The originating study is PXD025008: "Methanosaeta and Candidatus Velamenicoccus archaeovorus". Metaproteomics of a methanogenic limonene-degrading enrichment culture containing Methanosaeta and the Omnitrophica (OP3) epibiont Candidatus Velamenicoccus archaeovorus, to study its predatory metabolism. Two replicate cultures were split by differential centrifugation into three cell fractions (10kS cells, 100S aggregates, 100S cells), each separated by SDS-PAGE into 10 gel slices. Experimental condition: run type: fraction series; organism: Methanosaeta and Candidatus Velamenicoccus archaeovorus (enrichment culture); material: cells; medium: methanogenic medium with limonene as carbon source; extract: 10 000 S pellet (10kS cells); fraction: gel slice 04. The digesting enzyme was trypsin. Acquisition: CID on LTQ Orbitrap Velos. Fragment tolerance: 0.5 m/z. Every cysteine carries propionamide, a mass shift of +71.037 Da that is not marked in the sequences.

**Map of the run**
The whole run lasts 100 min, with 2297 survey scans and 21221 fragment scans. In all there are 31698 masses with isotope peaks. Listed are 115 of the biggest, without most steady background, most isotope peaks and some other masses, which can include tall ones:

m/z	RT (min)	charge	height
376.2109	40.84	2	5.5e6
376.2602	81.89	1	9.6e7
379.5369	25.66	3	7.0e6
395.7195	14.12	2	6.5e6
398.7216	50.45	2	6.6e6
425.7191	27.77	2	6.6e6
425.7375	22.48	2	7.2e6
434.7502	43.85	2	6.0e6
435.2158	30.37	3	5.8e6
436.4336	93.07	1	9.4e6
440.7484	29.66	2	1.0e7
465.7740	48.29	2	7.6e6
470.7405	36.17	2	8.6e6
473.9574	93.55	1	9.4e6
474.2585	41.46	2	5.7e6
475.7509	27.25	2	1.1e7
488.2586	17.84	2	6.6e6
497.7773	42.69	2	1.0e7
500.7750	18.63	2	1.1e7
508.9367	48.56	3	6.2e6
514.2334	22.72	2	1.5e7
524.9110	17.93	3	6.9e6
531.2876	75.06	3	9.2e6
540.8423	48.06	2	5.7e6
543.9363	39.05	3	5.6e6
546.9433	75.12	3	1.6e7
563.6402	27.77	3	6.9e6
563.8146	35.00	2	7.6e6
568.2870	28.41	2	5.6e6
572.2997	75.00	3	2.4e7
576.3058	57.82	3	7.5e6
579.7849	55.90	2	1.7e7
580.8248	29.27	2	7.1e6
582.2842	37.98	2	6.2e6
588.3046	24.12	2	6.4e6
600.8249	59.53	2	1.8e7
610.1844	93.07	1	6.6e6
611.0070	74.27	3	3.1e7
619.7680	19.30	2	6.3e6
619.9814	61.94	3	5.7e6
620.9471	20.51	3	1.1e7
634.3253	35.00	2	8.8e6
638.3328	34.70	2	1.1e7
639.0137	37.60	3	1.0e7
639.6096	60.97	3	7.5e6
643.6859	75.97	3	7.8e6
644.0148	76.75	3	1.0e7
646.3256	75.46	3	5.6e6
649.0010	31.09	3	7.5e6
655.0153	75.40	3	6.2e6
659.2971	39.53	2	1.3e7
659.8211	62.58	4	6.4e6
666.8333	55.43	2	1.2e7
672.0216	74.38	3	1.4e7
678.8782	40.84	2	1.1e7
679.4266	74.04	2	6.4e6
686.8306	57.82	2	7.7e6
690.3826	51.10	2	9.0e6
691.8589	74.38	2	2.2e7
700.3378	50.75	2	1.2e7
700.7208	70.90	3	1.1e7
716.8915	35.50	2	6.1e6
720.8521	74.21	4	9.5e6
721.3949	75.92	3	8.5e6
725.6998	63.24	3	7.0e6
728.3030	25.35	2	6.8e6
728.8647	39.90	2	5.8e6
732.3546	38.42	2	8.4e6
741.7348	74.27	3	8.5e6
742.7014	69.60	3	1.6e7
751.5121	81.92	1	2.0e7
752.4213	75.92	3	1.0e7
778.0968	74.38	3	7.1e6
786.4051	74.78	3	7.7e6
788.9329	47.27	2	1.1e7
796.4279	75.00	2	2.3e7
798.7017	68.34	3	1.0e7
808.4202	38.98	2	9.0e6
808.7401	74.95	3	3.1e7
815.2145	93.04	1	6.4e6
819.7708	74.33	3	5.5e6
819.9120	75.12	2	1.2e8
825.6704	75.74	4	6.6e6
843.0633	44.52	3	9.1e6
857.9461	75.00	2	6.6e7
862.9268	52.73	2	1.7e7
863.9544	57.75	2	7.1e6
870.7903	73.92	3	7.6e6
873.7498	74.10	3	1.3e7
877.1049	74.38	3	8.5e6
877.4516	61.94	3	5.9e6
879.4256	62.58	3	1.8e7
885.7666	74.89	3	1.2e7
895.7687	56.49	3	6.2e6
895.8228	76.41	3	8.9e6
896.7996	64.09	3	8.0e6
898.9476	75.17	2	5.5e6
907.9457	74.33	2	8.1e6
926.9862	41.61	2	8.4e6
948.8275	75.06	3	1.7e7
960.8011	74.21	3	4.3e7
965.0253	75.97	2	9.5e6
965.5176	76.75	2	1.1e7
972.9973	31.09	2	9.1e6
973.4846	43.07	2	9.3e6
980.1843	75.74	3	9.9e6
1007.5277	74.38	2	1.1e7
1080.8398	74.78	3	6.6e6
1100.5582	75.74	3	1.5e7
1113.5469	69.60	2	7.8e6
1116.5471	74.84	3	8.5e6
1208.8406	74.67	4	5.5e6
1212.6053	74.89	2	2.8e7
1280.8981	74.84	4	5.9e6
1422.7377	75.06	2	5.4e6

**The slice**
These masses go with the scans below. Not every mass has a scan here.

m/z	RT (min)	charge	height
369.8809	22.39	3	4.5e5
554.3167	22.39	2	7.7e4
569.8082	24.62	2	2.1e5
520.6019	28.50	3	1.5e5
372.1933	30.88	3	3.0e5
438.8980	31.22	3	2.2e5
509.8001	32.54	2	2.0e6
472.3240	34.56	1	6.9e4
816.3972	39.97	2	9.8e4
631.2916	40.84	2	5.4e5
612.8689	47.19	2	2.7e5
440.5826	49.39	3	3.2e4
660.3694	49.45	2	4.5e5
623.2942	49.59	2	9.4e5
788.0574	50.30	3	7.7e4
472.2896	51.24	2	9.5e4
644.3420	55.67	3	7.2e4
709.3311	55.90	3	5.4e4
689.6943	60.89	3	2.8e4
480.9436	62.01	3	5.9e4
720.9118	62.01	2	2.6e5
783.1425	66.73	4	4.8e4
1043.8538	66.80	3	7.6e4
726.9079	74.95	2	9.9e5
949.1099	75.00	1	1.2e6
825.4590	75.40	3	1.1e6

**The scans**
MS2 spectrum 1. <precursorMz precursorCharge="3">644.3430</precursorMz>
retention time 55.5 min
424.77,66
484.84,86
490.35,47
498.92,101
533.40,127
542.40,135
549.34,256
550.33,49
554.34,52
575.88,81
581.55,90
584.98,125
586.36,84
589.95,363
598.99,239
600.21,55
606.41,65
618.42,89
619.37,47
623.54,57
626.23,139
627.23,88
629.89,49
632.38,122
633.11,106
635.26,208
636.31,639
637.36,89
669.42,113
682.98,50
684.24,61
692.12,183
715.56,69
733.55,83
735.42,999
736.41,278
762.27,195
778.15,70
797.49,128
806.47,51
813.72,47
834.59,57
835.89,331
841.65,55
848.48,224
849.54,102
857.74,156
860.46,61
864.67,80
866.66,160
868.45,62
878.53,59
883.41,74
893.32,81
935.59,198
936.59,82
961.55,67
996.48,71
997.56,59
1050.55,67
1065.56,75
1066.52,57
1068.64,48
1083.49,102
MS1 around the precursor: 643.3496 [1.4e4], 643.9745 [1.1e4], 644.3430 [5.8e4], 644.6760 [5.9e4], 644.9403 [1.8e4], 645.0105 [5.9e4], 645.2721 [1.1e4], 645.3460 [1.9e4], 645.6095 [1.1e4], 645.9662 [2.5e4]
Peaks accounted for: 549.34 is y5, 636.31 is y6 +S, 735.42 is y7 +V, 848.48 is y8 +I, 424.77 is y8++, 935.59 is y9 +S, 866.66 is y16++, 883.41 is b8, 996.48 is b9 +L, 498.92 is b9++, 1083.49 is b10 +S, 542.40 is b10++, 598.99 is b11++ +I, 692.12 is b13++ +VS, 864.67 is b16++ +PFT, 1065.56 is b10-H2O, 533.40 is b10-H2O++, 589.95 is b11-H2O++, 550.33 is y5 iso1, 637.36 is y6 iso1, 736.41 is y7 iso1, 849.54 is y8 iso1, 936.59 is y9 iso1
Proposed sequence: AKPEDVENLSIVSPFTGK - 99%

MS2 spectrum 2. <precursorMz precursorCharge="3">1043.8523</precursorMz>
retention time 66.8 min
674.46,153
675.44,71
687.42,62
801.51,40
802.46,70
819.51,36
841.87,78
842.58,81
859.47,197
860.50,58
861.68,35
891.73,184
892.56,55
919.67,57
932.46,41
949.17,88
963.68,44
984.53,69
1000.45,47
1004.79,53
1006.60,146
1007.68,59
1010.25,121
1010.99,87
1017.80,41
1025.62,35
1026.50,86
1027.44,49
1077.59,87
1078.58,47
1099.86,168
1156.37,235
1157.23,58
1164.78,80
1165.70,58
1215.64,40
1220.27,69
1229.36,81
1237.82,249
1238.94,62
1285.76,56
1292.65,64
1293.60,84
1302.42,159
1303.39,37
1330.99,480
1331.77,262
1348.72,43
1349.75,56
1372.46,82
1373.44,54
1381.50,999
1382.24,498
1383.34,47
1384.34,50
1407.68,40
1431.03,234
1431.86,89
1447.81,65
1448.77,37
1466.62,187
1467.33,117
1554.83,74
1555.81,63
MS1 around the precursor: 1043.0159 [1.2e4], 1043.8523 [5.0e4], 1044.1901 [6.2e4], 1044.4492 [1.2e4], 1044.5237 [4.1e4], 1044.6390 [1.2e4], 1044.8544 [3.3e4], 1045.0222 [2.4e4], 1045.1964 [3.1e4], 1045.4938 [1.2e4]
Peaks accounted for: 674.46 is y6, 802.46 is y7 +Q, 859.47 is y8 +G, 1006.60 is y9 +F, 1077.59 is y10 +A, 1292.65 is y12 +QS, 1407.68 is y13 +D, 1554.83 is y14 +F, 841.87 is y15++ +K, 891.73 is y16++ +V, 949.17 is y17++ +D, 984.53 is y18++ +A, 1099.86 is y20++ +ET, 1156.37 is y21++ +L, 1237.82 is y22++ +Y, 1302.42 is y23++ +E, 1330.99 is y24++ +G, 1381.50 is y25++ +T, 1431.03 is y26++ +V, 1466.62 is y27++ +A, 1010.25 is y28+++ +P, 819.51 is b8, 932.46 is b9 +L, 1348.72 is b13, 1447.81 is b14 +V, 919.67 is b17++ +KFD, 1215.64 is b12-H2O, 1164.78 is y11 or b22++, 675.44 is y6 iso1, 860.50 is y8 iso1, 1007.68 is y9 iso1, 1078.58 is y10 iso1, 1448.77 is b14 iso1, 1555.81 is y14 iso1
Proposed sequence: TPAVTGEYLETADVKFDQSAFGQPIVSMK - 99%

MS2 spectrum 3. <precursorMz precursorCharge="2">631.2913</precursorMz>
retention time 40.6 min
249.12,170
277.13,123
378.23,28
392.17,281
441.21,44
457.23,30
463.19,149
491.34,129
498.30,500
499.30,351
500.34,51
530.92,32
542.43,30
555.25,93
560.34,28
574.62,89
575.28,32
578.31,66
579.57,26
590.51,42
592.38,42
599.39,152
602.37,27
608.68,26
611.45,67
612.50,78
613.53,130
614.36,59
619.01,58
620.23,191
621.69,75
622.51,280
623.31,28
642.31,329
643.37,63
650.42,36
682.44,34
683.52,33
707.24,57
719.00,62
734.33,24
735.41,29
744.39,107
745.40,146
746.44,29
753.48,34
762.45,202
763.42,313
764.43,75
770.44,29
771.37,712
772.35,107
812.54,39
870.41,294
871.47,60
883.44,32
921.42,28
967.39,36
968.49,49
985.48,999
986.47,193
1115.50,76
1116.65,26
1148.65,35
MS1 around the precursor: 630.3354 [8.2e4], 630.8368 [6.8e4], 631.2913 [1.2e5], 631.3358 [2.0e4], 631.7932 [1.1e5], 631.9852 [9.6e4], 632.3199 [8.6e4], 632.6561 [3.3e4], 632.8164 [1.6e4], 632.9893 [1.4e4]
Peaks accounted for: 441.21 is y3 +FM[+15.9949]K, 555.25 is y4 +N, 642.31 is y5 +S, 771.37 is y6 +E, 870.41 is y7 +V, 985.48 is y8 +D, 1148.65 is y9 +Y, 574.62 is y9++, 277.13 is b2 +LY, 392.17 is b3 +D, 491.34 is b4 +V, 620.23 is b5 +E, 707.24 is b6 +S, 968.49 is b8 +NF, 1115.50 is b9 +M[+15.9949], 967.39 is y8-H2O, 602.37 is b5-H2O, 249.12 is a2, 463.19 is a4, 622.51 is p-H2O++, 643.37 is y5 iso1, 772.35 is y6 iso1, 871.47 is y7 iso1, 986.47 is y8 iso1, 1116.65 is b9 iso1
Proposed sequence: LYDVESNFM[+15.9949]K - 99%

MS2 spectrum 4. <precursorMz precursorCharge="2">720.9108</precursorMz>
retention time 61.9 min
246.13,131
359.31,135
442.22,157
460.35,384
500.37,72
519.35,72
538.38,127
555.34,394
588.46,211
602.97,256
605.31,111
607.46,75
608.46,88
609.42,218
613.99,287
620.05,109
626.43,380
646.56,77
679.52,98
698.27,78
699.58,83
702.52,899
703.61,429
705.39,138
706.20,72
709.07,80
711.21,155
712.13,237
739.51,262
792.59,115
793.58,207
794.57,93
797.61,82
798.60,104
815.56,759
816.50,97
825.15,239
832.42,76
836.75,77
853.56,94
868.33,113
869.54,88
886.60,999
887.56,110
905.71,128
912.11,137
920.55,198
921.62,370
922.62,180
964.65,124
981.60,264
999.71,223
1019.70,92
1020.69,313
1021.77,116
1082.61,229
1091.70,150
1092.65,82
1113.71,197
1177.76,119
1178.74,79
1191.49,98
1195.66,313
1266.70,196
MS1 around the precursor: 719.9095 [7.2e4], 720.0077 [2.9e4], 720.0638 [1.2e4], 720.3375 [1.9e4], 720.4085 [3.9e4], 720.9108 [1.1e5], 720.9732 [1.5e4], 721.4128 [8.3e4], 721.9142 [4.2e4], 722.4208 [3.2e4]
Peaks accounted for: 246.13 is y2 +AR, 359.31 is y3 +L, 460.35 is y4 +T, 588.46 is y5 +Q, 702.52 is y6 +N, 815.56 is y7 +L, 886.60 is y8 +A, 999.71 is y9 +L, 500.37 is y9++, 1113.71 is y10 +N, 613.99 is y11++ +I, 442.22 is b4, 555.34 is b5 +L, 626.43 is b6 +A, 739.51 is b7 +L, 853.56 is b8 +N, 981.60 is b9 +Q, 1082.61 is b10 +T, 1195.66 is b11 +L, 1266.70 is b12 +A, 538.38 is b5-NH3, 608.46 is b6-H2O, 609.42 is b6-NH3, 964.65 is b9-NH3, 1177.76 is b11-H2O, 712.13 is p-H2O++, 703.61 is y6 iso1, 816.50 is y7 iso1, 887.56 is y8 iso1
Proposed sequence: DVINLALNQTLAR - 99%

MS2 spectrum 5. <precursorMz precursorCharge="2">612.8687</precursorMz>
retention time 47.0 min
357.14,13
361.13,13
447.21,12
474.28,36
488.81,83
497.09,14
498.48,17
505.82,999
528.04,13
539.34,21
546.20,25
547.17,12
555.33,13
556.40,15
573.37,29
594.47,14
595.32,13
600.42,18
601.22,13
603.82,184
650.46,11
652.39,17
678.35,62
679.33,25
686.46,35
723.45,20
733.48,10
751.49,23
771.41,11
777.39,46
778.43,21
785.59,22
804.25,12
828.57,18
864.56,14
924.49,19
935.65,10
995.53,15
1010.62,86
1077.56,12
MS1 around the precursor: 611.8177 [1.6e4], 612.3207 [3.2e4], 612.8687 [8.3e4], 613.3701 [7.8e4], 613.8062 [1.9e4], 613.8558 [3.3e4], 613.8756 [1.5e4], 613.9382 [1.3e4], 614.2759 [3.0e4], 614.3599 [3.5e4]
Peaks accounted for: 474.28 is y4, 573.37 is y5 +V, 686.46 is y6 +L, 785.59 is y7 +V, 1010.62 is y9 +PQ, 505.82 is y9++, 539.34 is b5, 751.49 is b7 +LV, 723.45 is a7, 603.82 is p-H2O++
Proposed sequence: LTPQVLVIADR - 99%

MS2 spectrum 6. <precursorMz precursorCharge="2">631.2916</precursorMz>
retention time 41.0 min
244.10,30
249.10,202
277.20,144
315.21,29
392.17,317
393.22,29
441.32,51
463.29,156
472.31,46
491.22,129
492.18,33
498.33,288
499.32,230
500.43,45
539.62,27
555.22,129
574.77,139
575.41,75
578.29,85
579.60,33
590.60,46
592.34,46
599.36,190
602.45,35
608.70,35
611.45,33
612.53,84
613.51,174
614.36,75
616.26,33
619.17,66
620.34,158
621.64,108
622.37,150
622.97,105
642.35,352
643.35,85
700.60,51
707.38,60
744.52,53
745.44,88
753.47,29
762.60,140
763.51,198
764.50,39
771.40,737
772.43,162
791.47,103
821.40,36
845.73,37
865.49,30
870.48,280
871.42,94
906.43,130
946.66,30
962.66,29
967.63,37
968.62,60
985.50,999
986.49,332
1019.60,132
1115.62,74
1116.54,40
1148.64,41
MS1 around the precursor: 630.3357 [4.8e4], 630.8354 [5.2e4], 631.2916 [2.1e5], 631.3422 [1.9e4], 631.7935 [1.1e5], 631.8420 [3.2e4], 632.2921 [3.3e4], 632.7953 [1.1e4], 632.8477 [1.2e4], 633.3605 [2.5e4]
The same precursor as scan 3 and at about the same time. Recurring here: scan 3's y3, y4, y5, y6, y7, y8, y9 and y9++.
Peaks accounted for: 441.32 is y3 +FM[+15.9949]K, 555.22 is y4 +N, 642.35 is y5 +S, 771.40 is y6 +E, 870.48 is y7 +V, 985.50 is y8 +D, 1148.64 is y9 +Y, 574.77 is y9++, 277.20 is b2 +LY, 392.17 is b3 +D, 491.22 is b4 +V, 620.34 is b5 +E, 707.38 is b6 +S, 821.40 is b7 +N, 968.62 is b8 +F, 1115.62 is b9 +M[+15.9949], 753.47 is y6-H2O, 602.45 is b5-H2O, 249.10 is a2, 463.29 is a4, 592.34 is a5, 622.37 is p-H2O++, 393.22 is b3 iso1, 492.18 is b4 iso1, 643.35 is y5 iso1, 772.43 is y6 iso1, 871.42 is y7 iso1, 986.49 is y8 iso1, 1116.54 is b9 iso1
Proposed sequence: LYDVESNFM[+15.9949]K - 99%

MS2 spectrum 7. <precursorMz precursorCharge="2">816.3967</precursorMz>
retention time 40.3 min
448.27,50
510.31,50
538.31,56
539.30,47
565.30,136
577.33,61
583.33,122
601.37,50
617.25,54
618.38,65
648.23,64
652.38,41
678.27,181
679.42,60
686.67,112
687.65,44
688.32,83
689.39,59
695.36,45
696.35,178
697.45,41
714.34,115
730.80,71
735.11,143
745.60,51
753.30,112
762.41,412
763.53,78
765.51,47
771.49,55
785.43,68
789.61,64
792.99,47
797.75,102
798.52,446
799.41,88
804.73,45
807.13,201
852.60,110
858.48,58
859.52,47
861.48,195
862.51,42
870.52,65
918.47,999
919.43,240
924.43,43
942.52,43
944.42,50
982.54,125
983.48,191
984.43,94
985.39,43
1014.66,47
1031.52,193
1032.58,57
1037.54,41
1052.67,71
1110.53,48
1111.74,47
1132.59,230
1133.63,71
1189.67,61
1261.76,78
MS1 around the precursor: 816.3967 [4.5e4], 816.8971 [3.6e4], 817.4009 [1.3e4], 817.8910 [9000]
Peaks accounted for: 448.27 is y4, 577.33 is y5 +E, 648.23 is y6 +A, 762.41 is y7 +N, 861.48 is y8 +V, 918.47 is y9 +G, 1031.52 is y10 +I, 1132.59 is y11 +T, 1261.76 is y12 +E, 695.36 is y14++ +GA, 601.37 is b6, 714.34 is b7 +I, 771.49 is b8 +G, 870.52 is b9 +V, 583.33 is b6-H2O, 696.35 is b7-H2O, 1037.54 is b11-H2O, 697.45 is b7-H2O iso1, 763.53 is y7 iso1, 862.51 is y8 iso1, 919.43 is y9 iso1, 1032.58 is y10 iso1, 1133.63 is y11 iso1
Proposed sequence: ELGAETIGVNAEDASR - 99%

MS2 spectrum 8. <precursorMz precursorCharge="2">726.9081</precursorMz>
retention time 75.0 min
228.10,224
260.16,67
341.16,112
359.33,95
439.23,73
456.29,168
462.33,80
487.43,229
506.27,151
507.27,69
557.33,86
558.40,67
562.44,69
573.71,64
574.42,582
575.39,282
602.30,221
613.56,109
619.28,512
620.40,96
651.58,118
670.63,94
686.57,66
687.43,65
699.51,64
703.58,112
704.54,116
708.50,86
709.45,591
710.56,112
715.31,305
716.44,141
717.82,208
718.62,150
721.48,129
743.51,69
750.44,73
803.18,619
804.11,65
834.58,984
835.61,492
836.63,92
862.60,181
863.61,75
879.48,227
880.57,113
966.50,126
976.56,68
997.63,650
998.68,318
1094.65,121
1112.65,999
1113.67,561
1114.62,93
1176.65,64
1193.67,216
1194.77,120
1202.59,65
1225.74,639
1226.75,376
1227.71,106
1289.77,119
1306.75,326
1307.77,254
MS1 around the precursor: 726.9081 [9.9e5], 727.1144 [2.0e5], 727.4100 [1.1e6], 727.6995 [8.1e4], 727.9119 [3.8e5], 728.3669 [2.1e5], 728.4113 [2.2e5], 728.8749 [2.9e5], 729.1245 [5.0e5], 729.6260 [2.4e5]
Peaks accounted for: 260.16 is y2 +LK, 359.33 is y3 +V, 487.43 is y4 +Q, 574.42 is y5 +S, 721.48 is y6 +F, 834.58 is y7 +I, 997.63 is y8 +Y, 1112.65 is y9 +D, 1225.74 is y10 +I, 613.56 is y10++, 670.63 is y11++ +N, 228.10 is b2 +LN, 456.29 is b4 +ID, 619.28 is b5 +Y, 879.48 is b7 +IF, 966.50 is b8 +S, 1193.67 is b10 +QV, 1306.75 is b11 +L, 439.23 is b4-NH3, 602.30 is b5-NH3, 1176.65 is b10-NH3, 1289.77 is b11-NH3, 704.54 is y6-NH3 or a6, 1094.65 is b9 or y9-H2O, 717.82 is p-H2O++, 575.39 is y5 iso1, 620.40 is b5 iso1, 835.61 is y7 iso1, 880.57 is b7 iso1, 998.68 is y8 iso1, 1113.67 is y9 iso1, 1194.77 is b10 iso1, 1226.75 is y10 iso1, 1307.77 is b11 iso1
Proposed sequence: LNIDYIFSQVLK - 99%

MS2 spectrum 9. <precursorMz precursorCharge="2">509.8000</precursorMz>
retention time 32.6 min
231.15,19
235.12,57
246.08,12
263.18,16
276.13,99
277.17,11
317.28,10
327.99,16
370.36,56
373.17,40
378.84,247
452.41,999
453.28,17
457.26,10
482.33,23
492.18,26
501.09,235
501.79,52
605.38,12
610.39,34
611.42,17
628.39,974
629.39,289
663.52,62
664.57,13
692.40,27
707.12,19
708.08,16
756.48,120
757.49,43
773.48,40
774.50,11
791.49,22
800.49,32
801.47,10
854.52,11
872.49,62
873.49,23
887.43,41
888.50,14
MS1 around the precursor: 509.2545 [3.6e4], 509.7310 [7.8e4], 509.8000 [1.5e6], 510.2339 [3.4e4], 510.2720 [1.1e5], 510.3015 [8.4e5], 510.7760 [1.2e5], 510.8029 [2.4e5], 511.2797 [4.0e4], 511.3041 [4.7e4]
Peaks accounted for: no assignments
Proposed sequence: no confident match

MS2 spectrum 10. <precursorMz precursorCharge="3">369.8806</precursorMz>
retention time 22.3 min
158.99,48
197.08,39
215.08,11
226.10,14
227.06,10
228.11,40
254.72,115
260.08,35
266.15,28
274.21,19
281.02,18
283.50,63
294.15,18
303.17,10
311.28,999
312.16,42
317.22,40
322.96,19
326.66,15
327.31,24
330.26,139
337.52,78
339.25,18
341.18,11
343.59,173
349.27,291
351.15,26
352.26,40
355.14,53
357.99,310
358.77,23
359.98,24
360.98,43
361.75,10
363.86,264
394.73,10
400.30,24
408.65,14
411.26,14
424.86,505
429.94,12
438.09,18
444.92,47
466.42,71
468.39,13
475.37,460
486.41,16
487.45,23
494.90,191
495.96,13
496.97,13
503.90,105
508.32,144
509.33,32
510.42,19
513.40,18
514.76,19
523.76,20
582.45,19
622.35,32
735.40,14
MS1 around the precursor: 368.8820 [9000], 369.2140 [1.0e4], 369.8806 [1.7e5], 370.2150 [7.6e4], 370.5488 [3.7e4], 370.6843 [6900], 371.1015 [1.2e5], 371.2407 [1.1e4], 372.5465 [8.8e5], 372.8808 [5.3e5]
Peaks accounted for: 508.32 is y4, 254.72 is y4++, 622.35 is y5 +N, 424.86 is y7++ +LI, 475.37 is y8++ +T, 503.90 is y9++ +G, 158.99 is b2 +TG, 260.08 is b3 +T, 349.27 is b7++, 494.90 is y9-H2O++, 330.26 is y9-H2O+++, 355.14 is b4-H2O, 311.28 is y5++ or y8-H2O+++, 363.86 is p-H2O+++, 509.33 is y4 iso1
Proposed sequence: TGTLINPHVR - 99%

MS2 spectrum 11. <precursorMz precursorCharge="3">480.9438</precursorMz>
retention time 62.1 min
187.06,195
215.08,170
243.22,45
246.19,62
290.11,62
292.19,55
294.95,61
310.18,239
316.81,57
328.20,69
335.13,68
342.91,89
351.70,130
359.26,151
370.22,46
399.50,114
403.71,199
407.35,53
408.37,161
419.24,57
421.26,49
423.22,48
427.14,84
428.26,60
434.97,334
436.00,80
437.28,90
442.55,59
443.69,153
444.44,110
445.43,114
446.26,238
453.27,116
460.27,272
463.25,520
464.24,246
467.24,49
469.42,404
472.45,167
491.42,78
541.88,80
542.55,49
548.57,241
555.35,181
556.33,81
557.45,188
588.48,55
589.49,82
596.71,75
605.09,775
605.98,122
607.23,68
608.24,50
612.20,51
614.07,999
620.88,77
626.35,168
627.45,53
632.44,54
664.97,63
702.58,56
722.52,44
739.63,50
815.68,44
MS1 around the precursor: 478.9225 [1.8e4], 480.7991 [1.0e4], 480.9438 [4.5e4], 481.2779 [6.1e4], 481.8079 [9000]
The same neutral mass as scan 4, at another charge and at about the same time. Recurring here: that scan's b5, b6, y2, y3, y4, y5 and y11++.
Peaks accounted for: 246.19 is y2 +AR, 359.26 is y3 +L, 460.27 is y4 +T, 588.48 is y5 +Q, 351.70 is y6++ +N, 408.37 is y7++ +L, 443.69 is y8++ +A, 557.45 is y10++ +NL, 614.07 is y11++ +I, 215.08 is b2 +DV, 328.20 is b3 +I, 555.35 is b5 +NL, 626.35 is b6 +A, 370.22 is b7++ +L, 427.14 is b8++ +N, 541.88 is b10++ +QT, 434.97 is y8-H2O++, 605.09 is y11-H2O++, 310.18 is b3-H2O, 589.49 is b11-H2O++, 187.06 is a2, 556.33 is b5 iso1, 627.45 is b6 iso1
Proposed sequence: DVINLALNQTLAR - 99%

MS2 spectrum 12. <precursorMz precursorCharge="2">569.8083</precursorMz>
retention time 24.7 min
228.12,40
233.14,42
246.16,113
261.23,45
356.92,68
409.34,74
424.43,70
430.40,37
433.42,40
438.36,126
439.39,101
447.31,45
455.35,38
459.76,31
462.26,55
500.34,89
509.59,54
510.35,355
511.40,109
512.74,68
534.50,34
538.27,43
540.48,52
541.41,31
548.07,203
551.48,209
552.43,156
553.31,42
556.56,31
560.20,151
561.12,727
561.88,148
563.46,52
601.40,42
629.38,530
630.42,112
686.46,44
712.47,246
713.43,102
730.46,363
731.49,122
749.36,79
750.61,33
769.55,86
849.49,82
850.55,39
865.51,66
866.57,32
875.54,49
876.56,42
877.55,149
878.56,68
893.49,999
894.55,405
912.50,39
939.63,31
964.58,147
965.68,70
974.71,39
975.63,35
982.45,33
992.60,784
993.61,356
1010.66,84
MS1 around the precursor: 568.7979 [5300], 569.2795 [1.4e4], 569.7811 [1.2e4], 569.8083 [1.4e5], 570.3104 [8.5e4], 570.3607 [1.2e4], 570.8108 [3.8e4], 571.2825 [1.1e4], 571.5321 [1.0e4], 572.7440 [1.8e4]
Peaks accounted for: 246.16 is y2 +VK, 409.34 is y3 +Y, 510.35 is y4 +T, 500.34 is b4, 629.38 is b5 +E, 730.46 is b6 +T, 893.49 is b7 +Y, 992.60 is b8 +V, 228.12 is y2-H2O, 712.47 is b6-H2O, 875.54 is b7-H2O, 601.40 is a5, 865.51 is a7, 964.58 is y8-H2O or a8, 561.12 is p-H2O++, 511.40 is y4 iso1, 630.42 is b5 iso1, 731.49 is b6 iso1, 894.55 is b7 iso1, 993.61 is b8 iso1
Proposed sequence: RETLETYVK - 99%

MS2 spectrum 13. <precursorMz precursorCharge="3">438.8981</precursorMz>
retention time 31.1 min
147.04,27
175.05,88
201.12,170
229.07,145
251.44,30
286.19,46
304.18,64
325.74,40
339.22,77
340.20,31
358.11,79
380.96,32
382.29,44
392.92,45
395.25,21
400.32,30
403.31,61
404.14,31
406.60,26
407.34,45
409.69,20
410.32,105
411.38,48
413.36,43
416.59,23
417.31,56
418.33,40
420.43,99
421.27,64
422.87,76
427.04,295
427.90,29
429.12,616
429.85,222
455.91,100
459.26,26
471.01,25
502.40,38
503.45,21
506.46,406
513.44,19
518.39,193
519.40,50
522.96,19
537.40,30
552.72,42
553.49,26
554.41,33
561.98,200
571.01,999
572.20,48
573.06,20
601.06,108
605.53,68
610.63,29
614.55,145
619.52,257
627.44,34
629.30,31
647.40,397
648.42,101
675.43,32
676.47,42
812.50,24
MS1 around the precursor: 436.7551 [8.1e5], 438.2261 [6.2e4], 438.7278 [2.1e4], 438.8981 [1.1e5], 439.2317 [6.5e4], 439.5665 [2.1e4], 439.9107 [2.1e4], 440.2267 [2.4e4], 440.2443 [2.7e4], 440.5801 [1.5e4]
Peaks accounted for: 400.32 is y3 +QPR, 201.12 is y3++, 537.40 is y4 +H, 325.74 is y5++ +L, 455.91 is y7++ +FI, 506.46 is y8++ +T, 614.55 is y10++ +SE, 410.32 is y10+++, 304.18 is b3 +SSE, 147.04 is a2, 175.05 is y1 or b2, 561.98 is b10-H2O++ or y9-H2O++, 571.01 is y9++ or b10++
Proposed sequence: SSETFILHQPR - 99%

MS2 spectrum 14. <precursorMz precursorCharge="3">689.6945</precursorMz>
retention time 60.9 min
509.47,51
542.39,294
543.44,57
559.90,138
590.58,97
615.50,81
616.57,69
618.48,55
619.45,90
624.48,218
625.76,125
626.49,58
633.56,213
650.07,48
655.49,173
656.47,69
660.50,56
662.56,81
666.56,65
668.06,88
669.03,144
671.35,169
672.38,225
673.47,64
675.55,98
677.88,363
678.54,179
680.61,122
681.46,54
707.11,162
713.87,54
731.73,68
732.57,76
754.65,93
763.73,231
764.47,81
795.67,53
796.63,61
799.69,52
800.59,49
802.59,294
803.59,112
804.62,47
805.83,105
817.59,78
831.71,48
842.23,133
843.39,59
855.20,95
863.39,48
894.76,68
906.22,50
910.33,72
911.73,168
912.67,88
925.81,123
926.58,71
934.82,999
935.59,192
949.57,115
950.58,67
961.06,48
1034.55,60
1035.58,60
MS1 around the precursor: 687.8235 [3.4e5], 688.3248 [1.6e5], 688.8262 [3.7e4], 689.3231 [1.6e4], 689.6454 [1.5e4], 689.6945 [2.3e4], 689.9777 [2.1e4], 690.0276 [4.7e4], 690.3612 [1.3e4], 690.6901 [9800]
Peaks accounted for: 542.39 is y5, 655.49 is y6 +L, 802.59 is y7 +F, 949.57 is y8 +F, 842.23 is y14++, 906.22 is y15++ +Q, 934.82 is y16++ +G, 509.47 is b9++, 559.90 is b10++ +T, 633.56 is b11++ +F, 707.11 is b12++ +F, 763.73 is b13++ +L, 961.06 is b17++, 624.48 is b11-H2O++ or b6-H2O, 543.44 is y5 iso1, 656.47 is y6 iso1, 803.59 is y7 iso1, 950.58 is y8 iso1
Proposed sequence: AQGQTRPDYTFFLPQGLK - 99%

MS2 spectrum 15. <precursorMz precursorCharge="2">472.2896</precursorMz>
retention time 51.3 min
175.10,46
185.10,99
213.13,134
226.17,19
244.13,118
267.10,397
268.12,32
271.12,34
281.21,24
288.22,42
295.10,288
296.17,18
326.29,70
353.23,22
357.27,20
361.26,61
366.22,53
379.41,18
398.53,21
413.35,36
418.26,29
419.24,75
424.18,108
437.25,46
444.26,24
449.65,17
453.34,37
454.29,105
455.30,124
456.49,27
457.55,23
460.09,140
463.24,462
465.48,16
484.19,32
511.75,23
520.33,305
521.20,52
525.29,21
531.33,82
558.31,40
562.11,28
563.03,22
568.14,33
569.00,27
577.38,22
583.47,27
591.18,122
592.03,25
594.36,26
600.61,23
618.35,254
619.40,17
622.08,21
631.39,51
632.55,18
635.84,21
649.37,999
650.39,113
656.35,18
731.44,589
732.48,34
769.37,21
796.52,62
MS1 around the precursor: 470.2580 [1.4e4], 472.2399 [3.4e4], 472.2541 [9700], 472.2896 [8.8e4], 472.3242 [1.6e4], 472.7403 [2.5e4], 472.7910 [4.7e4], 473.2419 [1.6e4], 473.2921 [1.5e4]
Peaks accounted for: 175.10 is y1 +R, 361.26 is y2 +W, 460.09 is y3 +V, 531.33 is y4 +A, 618.35 is y5 +S, 731.44 is y6 +L, 213.13 is b2 +VL, 326.29 is b3 +L, 413.35 is b4 +S, 583.47 is b6 +AV, 185.10 is a2, 463.24 is p-H2O++, 619.40 is y5 iso1, 732.48 is y6 iso1
Proposed sequence: VLLSAVWR - 99%

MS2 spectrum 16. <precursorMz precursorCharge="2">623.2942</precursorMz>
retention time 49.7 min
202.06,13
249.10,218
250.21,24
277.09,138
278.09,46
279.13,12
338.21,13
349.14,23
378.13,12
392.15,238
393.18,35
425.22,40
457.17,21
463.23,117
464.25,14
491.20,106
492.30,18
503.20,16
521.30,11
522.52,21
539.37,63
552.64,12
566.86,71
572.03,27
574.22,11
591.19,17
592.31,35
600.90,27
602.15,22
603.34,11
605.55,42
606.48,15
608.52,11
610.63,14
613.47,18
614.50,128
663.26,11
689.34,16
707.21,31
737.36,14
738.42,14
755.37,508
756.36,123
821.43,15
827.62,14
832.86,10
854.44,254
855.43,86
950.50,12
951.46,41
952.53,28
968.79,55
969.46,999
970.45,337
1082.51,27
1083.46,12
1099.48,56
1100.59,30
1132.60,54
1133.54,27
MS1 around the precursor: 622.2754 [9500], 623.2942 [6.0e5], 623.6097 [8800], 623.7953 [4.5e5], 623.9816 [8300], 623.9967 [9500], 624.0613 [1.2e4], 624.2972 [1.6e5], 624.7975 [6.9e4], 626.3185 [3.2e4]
Compared with scan 3, this peptide measures about 15.99 Da lighter. Shared peaks include that scan's b2, b3, b4 and b6. Moved by the same mass: that scan's b9 to 1099.48, y3 to 425.22, y4 to 539.37, y6 to 755.37, y7 to 854.44.
Peaks accounted for: 425.22 is y3 +FMK, 539.37 is y4 +N, 755.37 is y6 +ES, 854.44 is y7 +V, 969.46 is y8 +D, 1132.60 is y9 +Y, 566.86 is y9++, 277.09 is b2 +LY, 392.15 is b3 +D, 491.20 is b4 +V, 707.21 is b6 +ES, 1099.48 is b9 +NFM, 602.15 is b5-H2O, 1082.51 is b9-NH3, 249.10 is a2, 463.23 is a4, 592.31 is a5, 614.50 is p-H2O++, 393.18 is b3 iso1, 492.30 is b4 iso1, 603.34 is b5-H2O iso1, 756.36 is y6 iso1, 855.43 is y7 iso1, 970.45 is y8 iso1, 1083.46 is b9-NH3 iso1, 1100.59 is b9 iso1, 1133.54 is y9 iso1
Proposed sequence: LYDVESNFMK - 99%

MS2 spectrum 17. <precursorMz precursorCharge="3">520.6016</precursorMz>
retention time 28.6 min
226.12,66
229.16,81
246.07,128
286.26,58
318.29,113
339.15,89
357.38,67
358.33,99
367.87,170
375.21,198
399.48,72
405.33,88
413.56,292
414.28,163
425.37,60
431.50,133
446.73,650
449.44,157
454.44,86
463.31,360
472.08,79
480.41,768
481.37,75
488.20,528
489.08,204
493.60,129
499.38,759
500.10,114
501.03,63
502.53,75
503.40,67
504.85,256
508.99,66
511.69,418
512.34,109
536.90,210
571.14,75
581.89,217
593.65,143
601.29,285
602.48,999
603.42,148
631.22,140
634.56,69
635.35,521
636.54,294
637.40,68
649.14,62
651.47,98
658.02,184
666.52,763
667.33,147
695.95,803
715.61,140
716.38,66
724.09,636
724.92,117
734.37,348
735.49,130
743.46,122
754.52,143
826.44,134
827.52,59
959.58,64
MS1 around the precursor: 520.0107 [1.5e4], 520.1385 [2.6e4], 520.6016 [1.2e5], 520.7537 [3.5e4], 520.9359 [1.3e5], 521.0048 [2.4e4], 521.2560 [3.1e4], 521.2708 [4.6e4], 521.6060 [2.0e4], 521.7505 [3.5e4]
Peaks accounted for: 602.48 is y4, 959.58 is y7 +DEI, 480.41 is y7++, 536.90 is y8++ +L, 488.20 is b4, 601.29 is b5 +L, 358.33 is y5++ or y8+++, 489.08 is b4 iso1, 603.42 is y4 iso1
Proposed sequence: MLDQLDEIDRRR - 90%

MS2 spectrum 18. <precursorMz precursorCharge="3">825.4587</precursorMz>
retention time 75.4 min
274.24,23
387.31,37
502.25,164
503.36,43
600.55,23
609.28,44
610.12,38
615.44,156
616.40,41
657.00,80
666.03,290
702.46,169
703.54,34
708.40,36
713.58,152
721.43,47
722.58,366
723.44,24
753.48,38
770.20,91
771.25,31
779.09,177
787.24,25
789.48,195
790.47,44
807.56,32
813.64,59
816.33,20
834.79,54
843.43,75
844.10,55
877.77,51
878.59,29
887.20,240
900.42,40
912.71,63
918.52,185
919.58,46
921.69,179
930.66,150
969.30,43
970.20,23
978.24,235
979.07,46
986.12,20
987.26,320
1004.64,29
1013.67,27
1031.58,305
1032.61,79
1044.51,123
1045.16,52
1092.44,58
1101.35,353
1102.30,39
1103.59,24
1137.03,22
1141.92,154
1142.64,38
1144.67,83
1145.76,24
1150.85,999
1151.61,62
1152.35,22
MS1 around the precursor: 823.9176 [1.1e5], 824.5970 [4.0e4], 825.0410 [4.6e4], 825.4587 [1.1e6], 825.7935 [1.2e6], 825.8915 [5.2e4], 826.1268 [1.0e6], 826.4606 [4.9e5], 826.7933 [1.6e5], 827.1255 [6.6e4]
Peaks accounted for: 274.24 is y2 +VR, 387.31 is y3 +L, 502.25 is y4 +D, 615.44 is y5 +L, 702.46 is y6 +S, 789.48 is y7 +S, 918.52 is y8 +E, 1031.58 is y9 +I, 1144.67 is y10 +I, 721.43 is b7, 1004.64 is b10 +PAD, 1103.59 is b11 +V, 666.03 is b13++ +NL, 722.58 is b14++ +I, 779.09 is b15++ +I, 887.20 is b17++ +ES, 930.66 is b18++ +S, 987.26 is b19++ +L, 1044.51 is b20++ +D, 1101.35 is b21++ +L, 1150.85 is b22++ +V, 1013.67 is y9-H2O, 657.00 is b13-H2O++, 713.58 is b14-H2O++, 770.20 is b15-H2O++, 921.69 is b18-H2O++, 978.24 is b19-H2O++, 1141.92 is b22-H2O++, 503.36 is y4 iso1, 616.40 is y5 iso1, 703.54 is y6 iso1, 919.58 is y8 iso1, 1145.76 is y10 iso1
Proposed sequence: AAHLNLTPADVNLIIESSLDLVR - 99%

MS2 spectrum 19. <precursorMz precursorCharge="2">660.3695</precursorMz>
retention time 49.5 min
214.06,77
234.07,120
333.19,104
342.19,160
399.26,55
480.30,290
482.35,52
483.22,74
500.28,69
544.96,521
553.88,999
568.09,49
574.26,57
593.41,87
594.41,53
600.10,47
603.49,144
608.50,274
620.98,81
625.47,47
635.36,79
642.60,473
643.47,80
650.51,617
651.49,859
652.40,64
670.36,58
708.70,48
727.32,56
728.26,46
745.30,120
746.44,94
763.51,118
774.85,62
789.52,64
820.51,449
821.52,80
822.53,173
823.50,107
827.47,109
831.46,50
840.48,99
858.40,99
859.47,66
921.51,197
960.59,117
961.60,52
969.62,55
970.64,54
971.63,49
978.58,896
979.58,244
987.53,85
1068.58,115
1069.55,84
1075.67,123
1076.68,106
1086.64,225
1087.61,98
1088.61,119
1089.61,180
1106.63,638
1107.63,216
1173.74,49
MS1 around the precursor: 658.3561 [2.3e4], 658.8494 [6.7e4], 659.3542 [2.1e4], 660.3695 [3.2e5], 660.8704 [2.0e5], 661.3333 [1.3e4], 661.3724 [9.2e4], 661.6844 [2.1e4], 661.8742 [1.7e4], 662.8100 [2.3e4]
Peaks accounted for: 234.07 is y2 +SK, 333.19 is y3 +V, 480.30 is y4 +F, 593.41 is y5 +L, 650.51 is y6 +G, 763.51 is y7 +L, 820.51 is y8 +G, 921.51 is y9 +T, 978.58 is y10 +G, 1106.63 is y11 +Q, 553.88 is y11++, 603.49 is y12++ +V, 214.06 is b2 +NV, 342.19 is b3 +Q, 399.26 is b4 +G, 500.28 is b5 +T, 670.36 is b7 +GL, 727.32 is b8 +G, 840.48 is b9 +L, 987.53 is b10 +F, 1086.64 is b11 +V, 1173.74 is b12 +S, 960.59 is y10-H2O, 1088.61 is y11-H2O, 1089.61 is y11-NH3, 544.96 is y11-H2O++, 482.35 is b5-H2O, 483.22 is b5-NH3, 822.53 is b9-H2O, 969.62 is b10-H2O, 1068.58 is b11-H2O, 651.49 is p-H2O++, 821.52 is y8 iso1, 823.50 is b9-H2O iso1, 979.58 is y10 iso1, 1087.61 is b11 iso1, 1107.63 is y11 iso1
Proposed sequence: NVQGTGLGLFVSK - 99%

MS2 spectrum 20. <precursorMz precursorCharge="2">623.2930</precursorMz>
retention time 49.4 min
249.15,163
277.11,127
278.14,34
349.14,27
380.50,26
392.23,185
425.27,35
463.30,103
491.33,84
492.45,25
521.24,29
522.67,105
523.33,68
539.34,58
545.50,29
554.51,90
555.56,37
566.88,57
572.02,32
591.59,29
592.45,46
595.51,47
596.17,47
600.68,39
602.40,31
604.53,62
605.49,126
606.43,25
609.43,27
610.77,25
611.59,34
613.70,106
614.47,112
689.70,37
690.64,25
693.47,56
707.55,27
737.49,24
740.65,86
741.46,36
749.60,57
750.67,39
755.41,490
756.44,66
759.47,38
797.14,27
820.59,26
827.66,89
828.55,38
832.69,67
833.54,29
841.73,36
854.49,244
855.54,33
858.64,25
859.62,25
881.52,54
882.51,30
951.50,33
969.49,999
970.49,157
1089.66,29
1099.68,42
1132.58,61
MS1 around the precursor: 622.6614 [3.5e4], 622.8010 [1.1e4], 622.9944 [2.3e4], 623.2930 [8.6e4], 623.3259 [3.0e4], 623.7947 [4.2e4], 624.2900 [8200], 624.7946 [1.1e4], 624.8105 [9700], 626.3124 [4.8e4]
The same precursor as scan 16 and at about the same time. Recurring here: that scan's b9, y3, y4, y6, y7, y8, y9 and y9++.
Peaks accounted for: 425.27 is y3 +FMK, 539.34 is y4 +N, 755.41 is y6 +ES, 854.49 is y7 +V, 969.49 is y8 +D, 1132.58 is y9 +Y, 566.88 is y9++, 277.11 is b2 +LY, 392.23 is b3 +D, 491.33 is b4 +V, 1099.68 is b9, 609.43 is y5-NH3, 737.49 is y6-H2O, 602.40 is b5-H2O, 249.15 is a2, 463.30 is a4, 614.47 is p-H2O++, 492.45 is b4 iso1, 756.44 is y6 iso1, 855.54 is y7 iso1, 970.49 is y8 iso1
Proposed sequence: LYDVESNFMK - 99%

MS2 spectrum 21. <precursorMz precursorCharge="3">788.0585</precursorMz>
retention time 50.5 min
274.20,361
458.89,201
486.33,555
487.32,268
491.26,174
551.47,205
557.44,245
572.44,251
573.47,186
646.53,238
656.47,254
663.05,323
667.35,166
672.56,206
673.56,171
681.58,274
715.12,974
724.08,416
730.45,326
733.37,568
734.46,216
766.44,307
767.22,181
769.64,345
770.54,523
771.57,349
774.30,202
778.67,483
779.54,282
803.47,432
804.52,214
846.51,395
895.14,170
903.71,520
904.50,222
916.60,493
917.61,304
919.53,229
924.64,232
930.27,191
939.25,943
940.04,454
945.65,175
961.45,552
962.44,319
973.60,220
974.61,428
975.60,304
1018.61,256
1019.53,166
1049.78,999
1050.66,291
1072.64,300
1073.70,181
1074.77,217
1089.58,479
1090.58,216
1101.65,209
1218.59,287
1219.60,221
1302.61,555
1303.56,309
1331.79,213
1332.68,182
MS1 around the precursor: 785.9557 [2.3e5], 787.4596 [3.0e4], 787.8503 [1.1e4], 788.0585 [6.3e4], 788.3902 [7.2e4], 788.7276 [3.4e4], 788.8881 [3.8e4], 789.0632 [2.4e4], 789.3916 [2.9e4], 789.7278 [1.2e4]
Peaks accounted for: 486.33 is y4, 557.44 is y5 +A, 656.47 is y6 +V, 803.47 is y7 +M[+15.9949], 916.60 is y8 +I, 458.89 is y8++, 572.44 is y10++ +NI, 1049.78 is y18++, 667.35 is b11++, 724.08 is b12++ +I, 903.71 is b15++ +IM[+15.9949]V, 939.25 is b16++ +A, 1072.64 is b9-H2O, 804.52 is y7 iso1, 917.61 is y8 iso1, 1073.70 is b9-H2O iso1
Proposed sequence: TYGYAYDKQENIIM[+15.9949]VAPLEK - 99%

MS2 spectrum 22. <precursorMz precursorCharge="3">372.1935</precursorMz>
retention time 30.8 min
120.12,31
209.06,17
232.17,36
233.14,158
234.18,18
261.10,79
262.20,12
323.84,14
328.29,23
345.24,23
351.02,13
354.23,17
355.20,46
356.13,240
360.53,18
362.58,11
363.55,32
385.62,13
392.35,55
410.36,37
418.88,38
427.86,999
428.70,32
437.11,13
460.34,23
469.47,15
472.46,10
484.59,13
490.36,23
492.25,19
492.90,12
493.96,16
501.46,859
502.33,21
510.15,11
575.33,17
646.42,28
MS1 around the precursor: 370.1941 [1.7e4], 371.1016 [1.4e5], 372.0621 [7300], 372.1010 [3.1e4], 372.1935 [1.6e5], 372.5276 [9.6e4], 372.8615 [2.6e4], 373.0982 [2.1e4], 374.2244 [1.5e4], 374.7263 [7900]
Peaks accounted for: 232.17 is y2 +GR, 345.24 is y3 +L, 460.34 is y4 +D, 575.33 is y5 +D, 646.42 is y6 +A, 392.35 is y7++ +H, 427.86 is y8++ +A, 501.46 is y9++ +F, 261.10 is b2 +LF, 418.88 is y8-H2O++, 233.14 is a2, 120.12 is immonium F
Proposed sequence: LFAHADDLGR - 99%

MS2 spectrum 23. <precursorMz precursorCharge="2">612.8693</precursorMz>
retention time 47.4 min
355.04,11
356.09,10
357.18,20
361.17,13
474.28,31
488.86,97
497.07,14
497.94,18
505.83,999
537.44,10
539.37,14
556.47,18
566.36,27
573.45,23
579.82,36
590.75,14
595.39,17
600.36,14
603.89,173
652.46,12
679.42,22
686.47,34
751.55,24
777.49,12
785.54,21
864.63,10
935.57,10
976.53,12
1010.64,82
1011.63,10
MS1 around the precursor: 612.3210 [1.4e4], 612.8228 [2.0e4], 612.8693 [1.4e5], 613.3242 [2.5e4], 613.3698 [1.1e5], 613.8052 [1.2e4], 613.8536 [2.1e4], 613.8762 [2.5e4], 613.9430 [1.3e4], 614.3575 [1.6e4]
The same precursor as scan 5 and at about the same time. Shared peaks include scan 5's b5, b7, y4, y5, y6, y7, y9 and y9++.
Peaks accounted for: 474.28 is y4, 573.45 is y5 +V, 686.47 is y6 +L, 785.54 is y7 +V, 1010.64 is y9 +PQ, 505.83 is y9++, 539.37 is b5, 652.46 is b6 +L, 751.55 is b7 +V, 864.63 is b8 +I, 603.89 is p-H2O++, 1011.63 is y9 iso1
Proposed sequence: LTPQVLVIADR - 99%

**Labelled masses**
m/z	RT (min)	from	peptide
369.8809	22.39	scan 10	TGTLINPHVR
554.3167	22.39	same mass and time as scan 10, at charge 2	TGTLINPHVR
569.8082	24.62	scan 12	RETLETYVK
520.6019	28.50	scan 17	MLDQLDEIDRRR
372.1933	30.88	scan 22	LFAHADDLGR
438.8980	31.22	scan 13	SSETFILHQPR
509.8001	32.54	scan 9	unlabelled
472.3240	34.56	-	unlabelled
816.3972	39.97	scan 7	ELGAETIGVNAEDASR
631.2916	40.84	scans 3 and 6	LYDVESNFM[+15.9949]K
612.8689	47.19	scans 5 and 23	LTPQVLVIADR
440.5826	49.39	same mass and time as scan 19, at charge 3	NVQGTGLGLFVSK
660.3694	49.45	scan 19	NVQGTGLGLFVSK
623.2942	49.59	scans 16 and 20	LYDVESNFMK
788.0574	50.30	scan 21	TYGYAYDKQENIIM[+15.9949]VAPLEK
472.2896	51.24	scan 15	VLLSAVWR
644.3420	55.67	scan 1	AKPEDVENLSIVSPFTGK
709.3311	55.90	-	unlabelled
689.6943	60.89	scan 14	AQGQTRPDYTFFLPQGLK
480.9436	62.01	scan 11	DVINLALNQTLAR
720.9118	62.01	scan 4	DVINLALNQTLAR
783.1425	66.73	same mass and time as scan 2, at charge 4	TPAVTGEYLETADVKFDQSAFGQPIVSMK
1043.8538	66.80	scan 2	TPAVTGEYLETADVKFDQSAFGQPIVSMK
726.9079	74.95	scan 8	LNIDYIFSQVLK
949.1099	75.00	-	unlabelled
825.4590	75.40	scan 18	AAHLNLTPADVNLIIESSLDLVR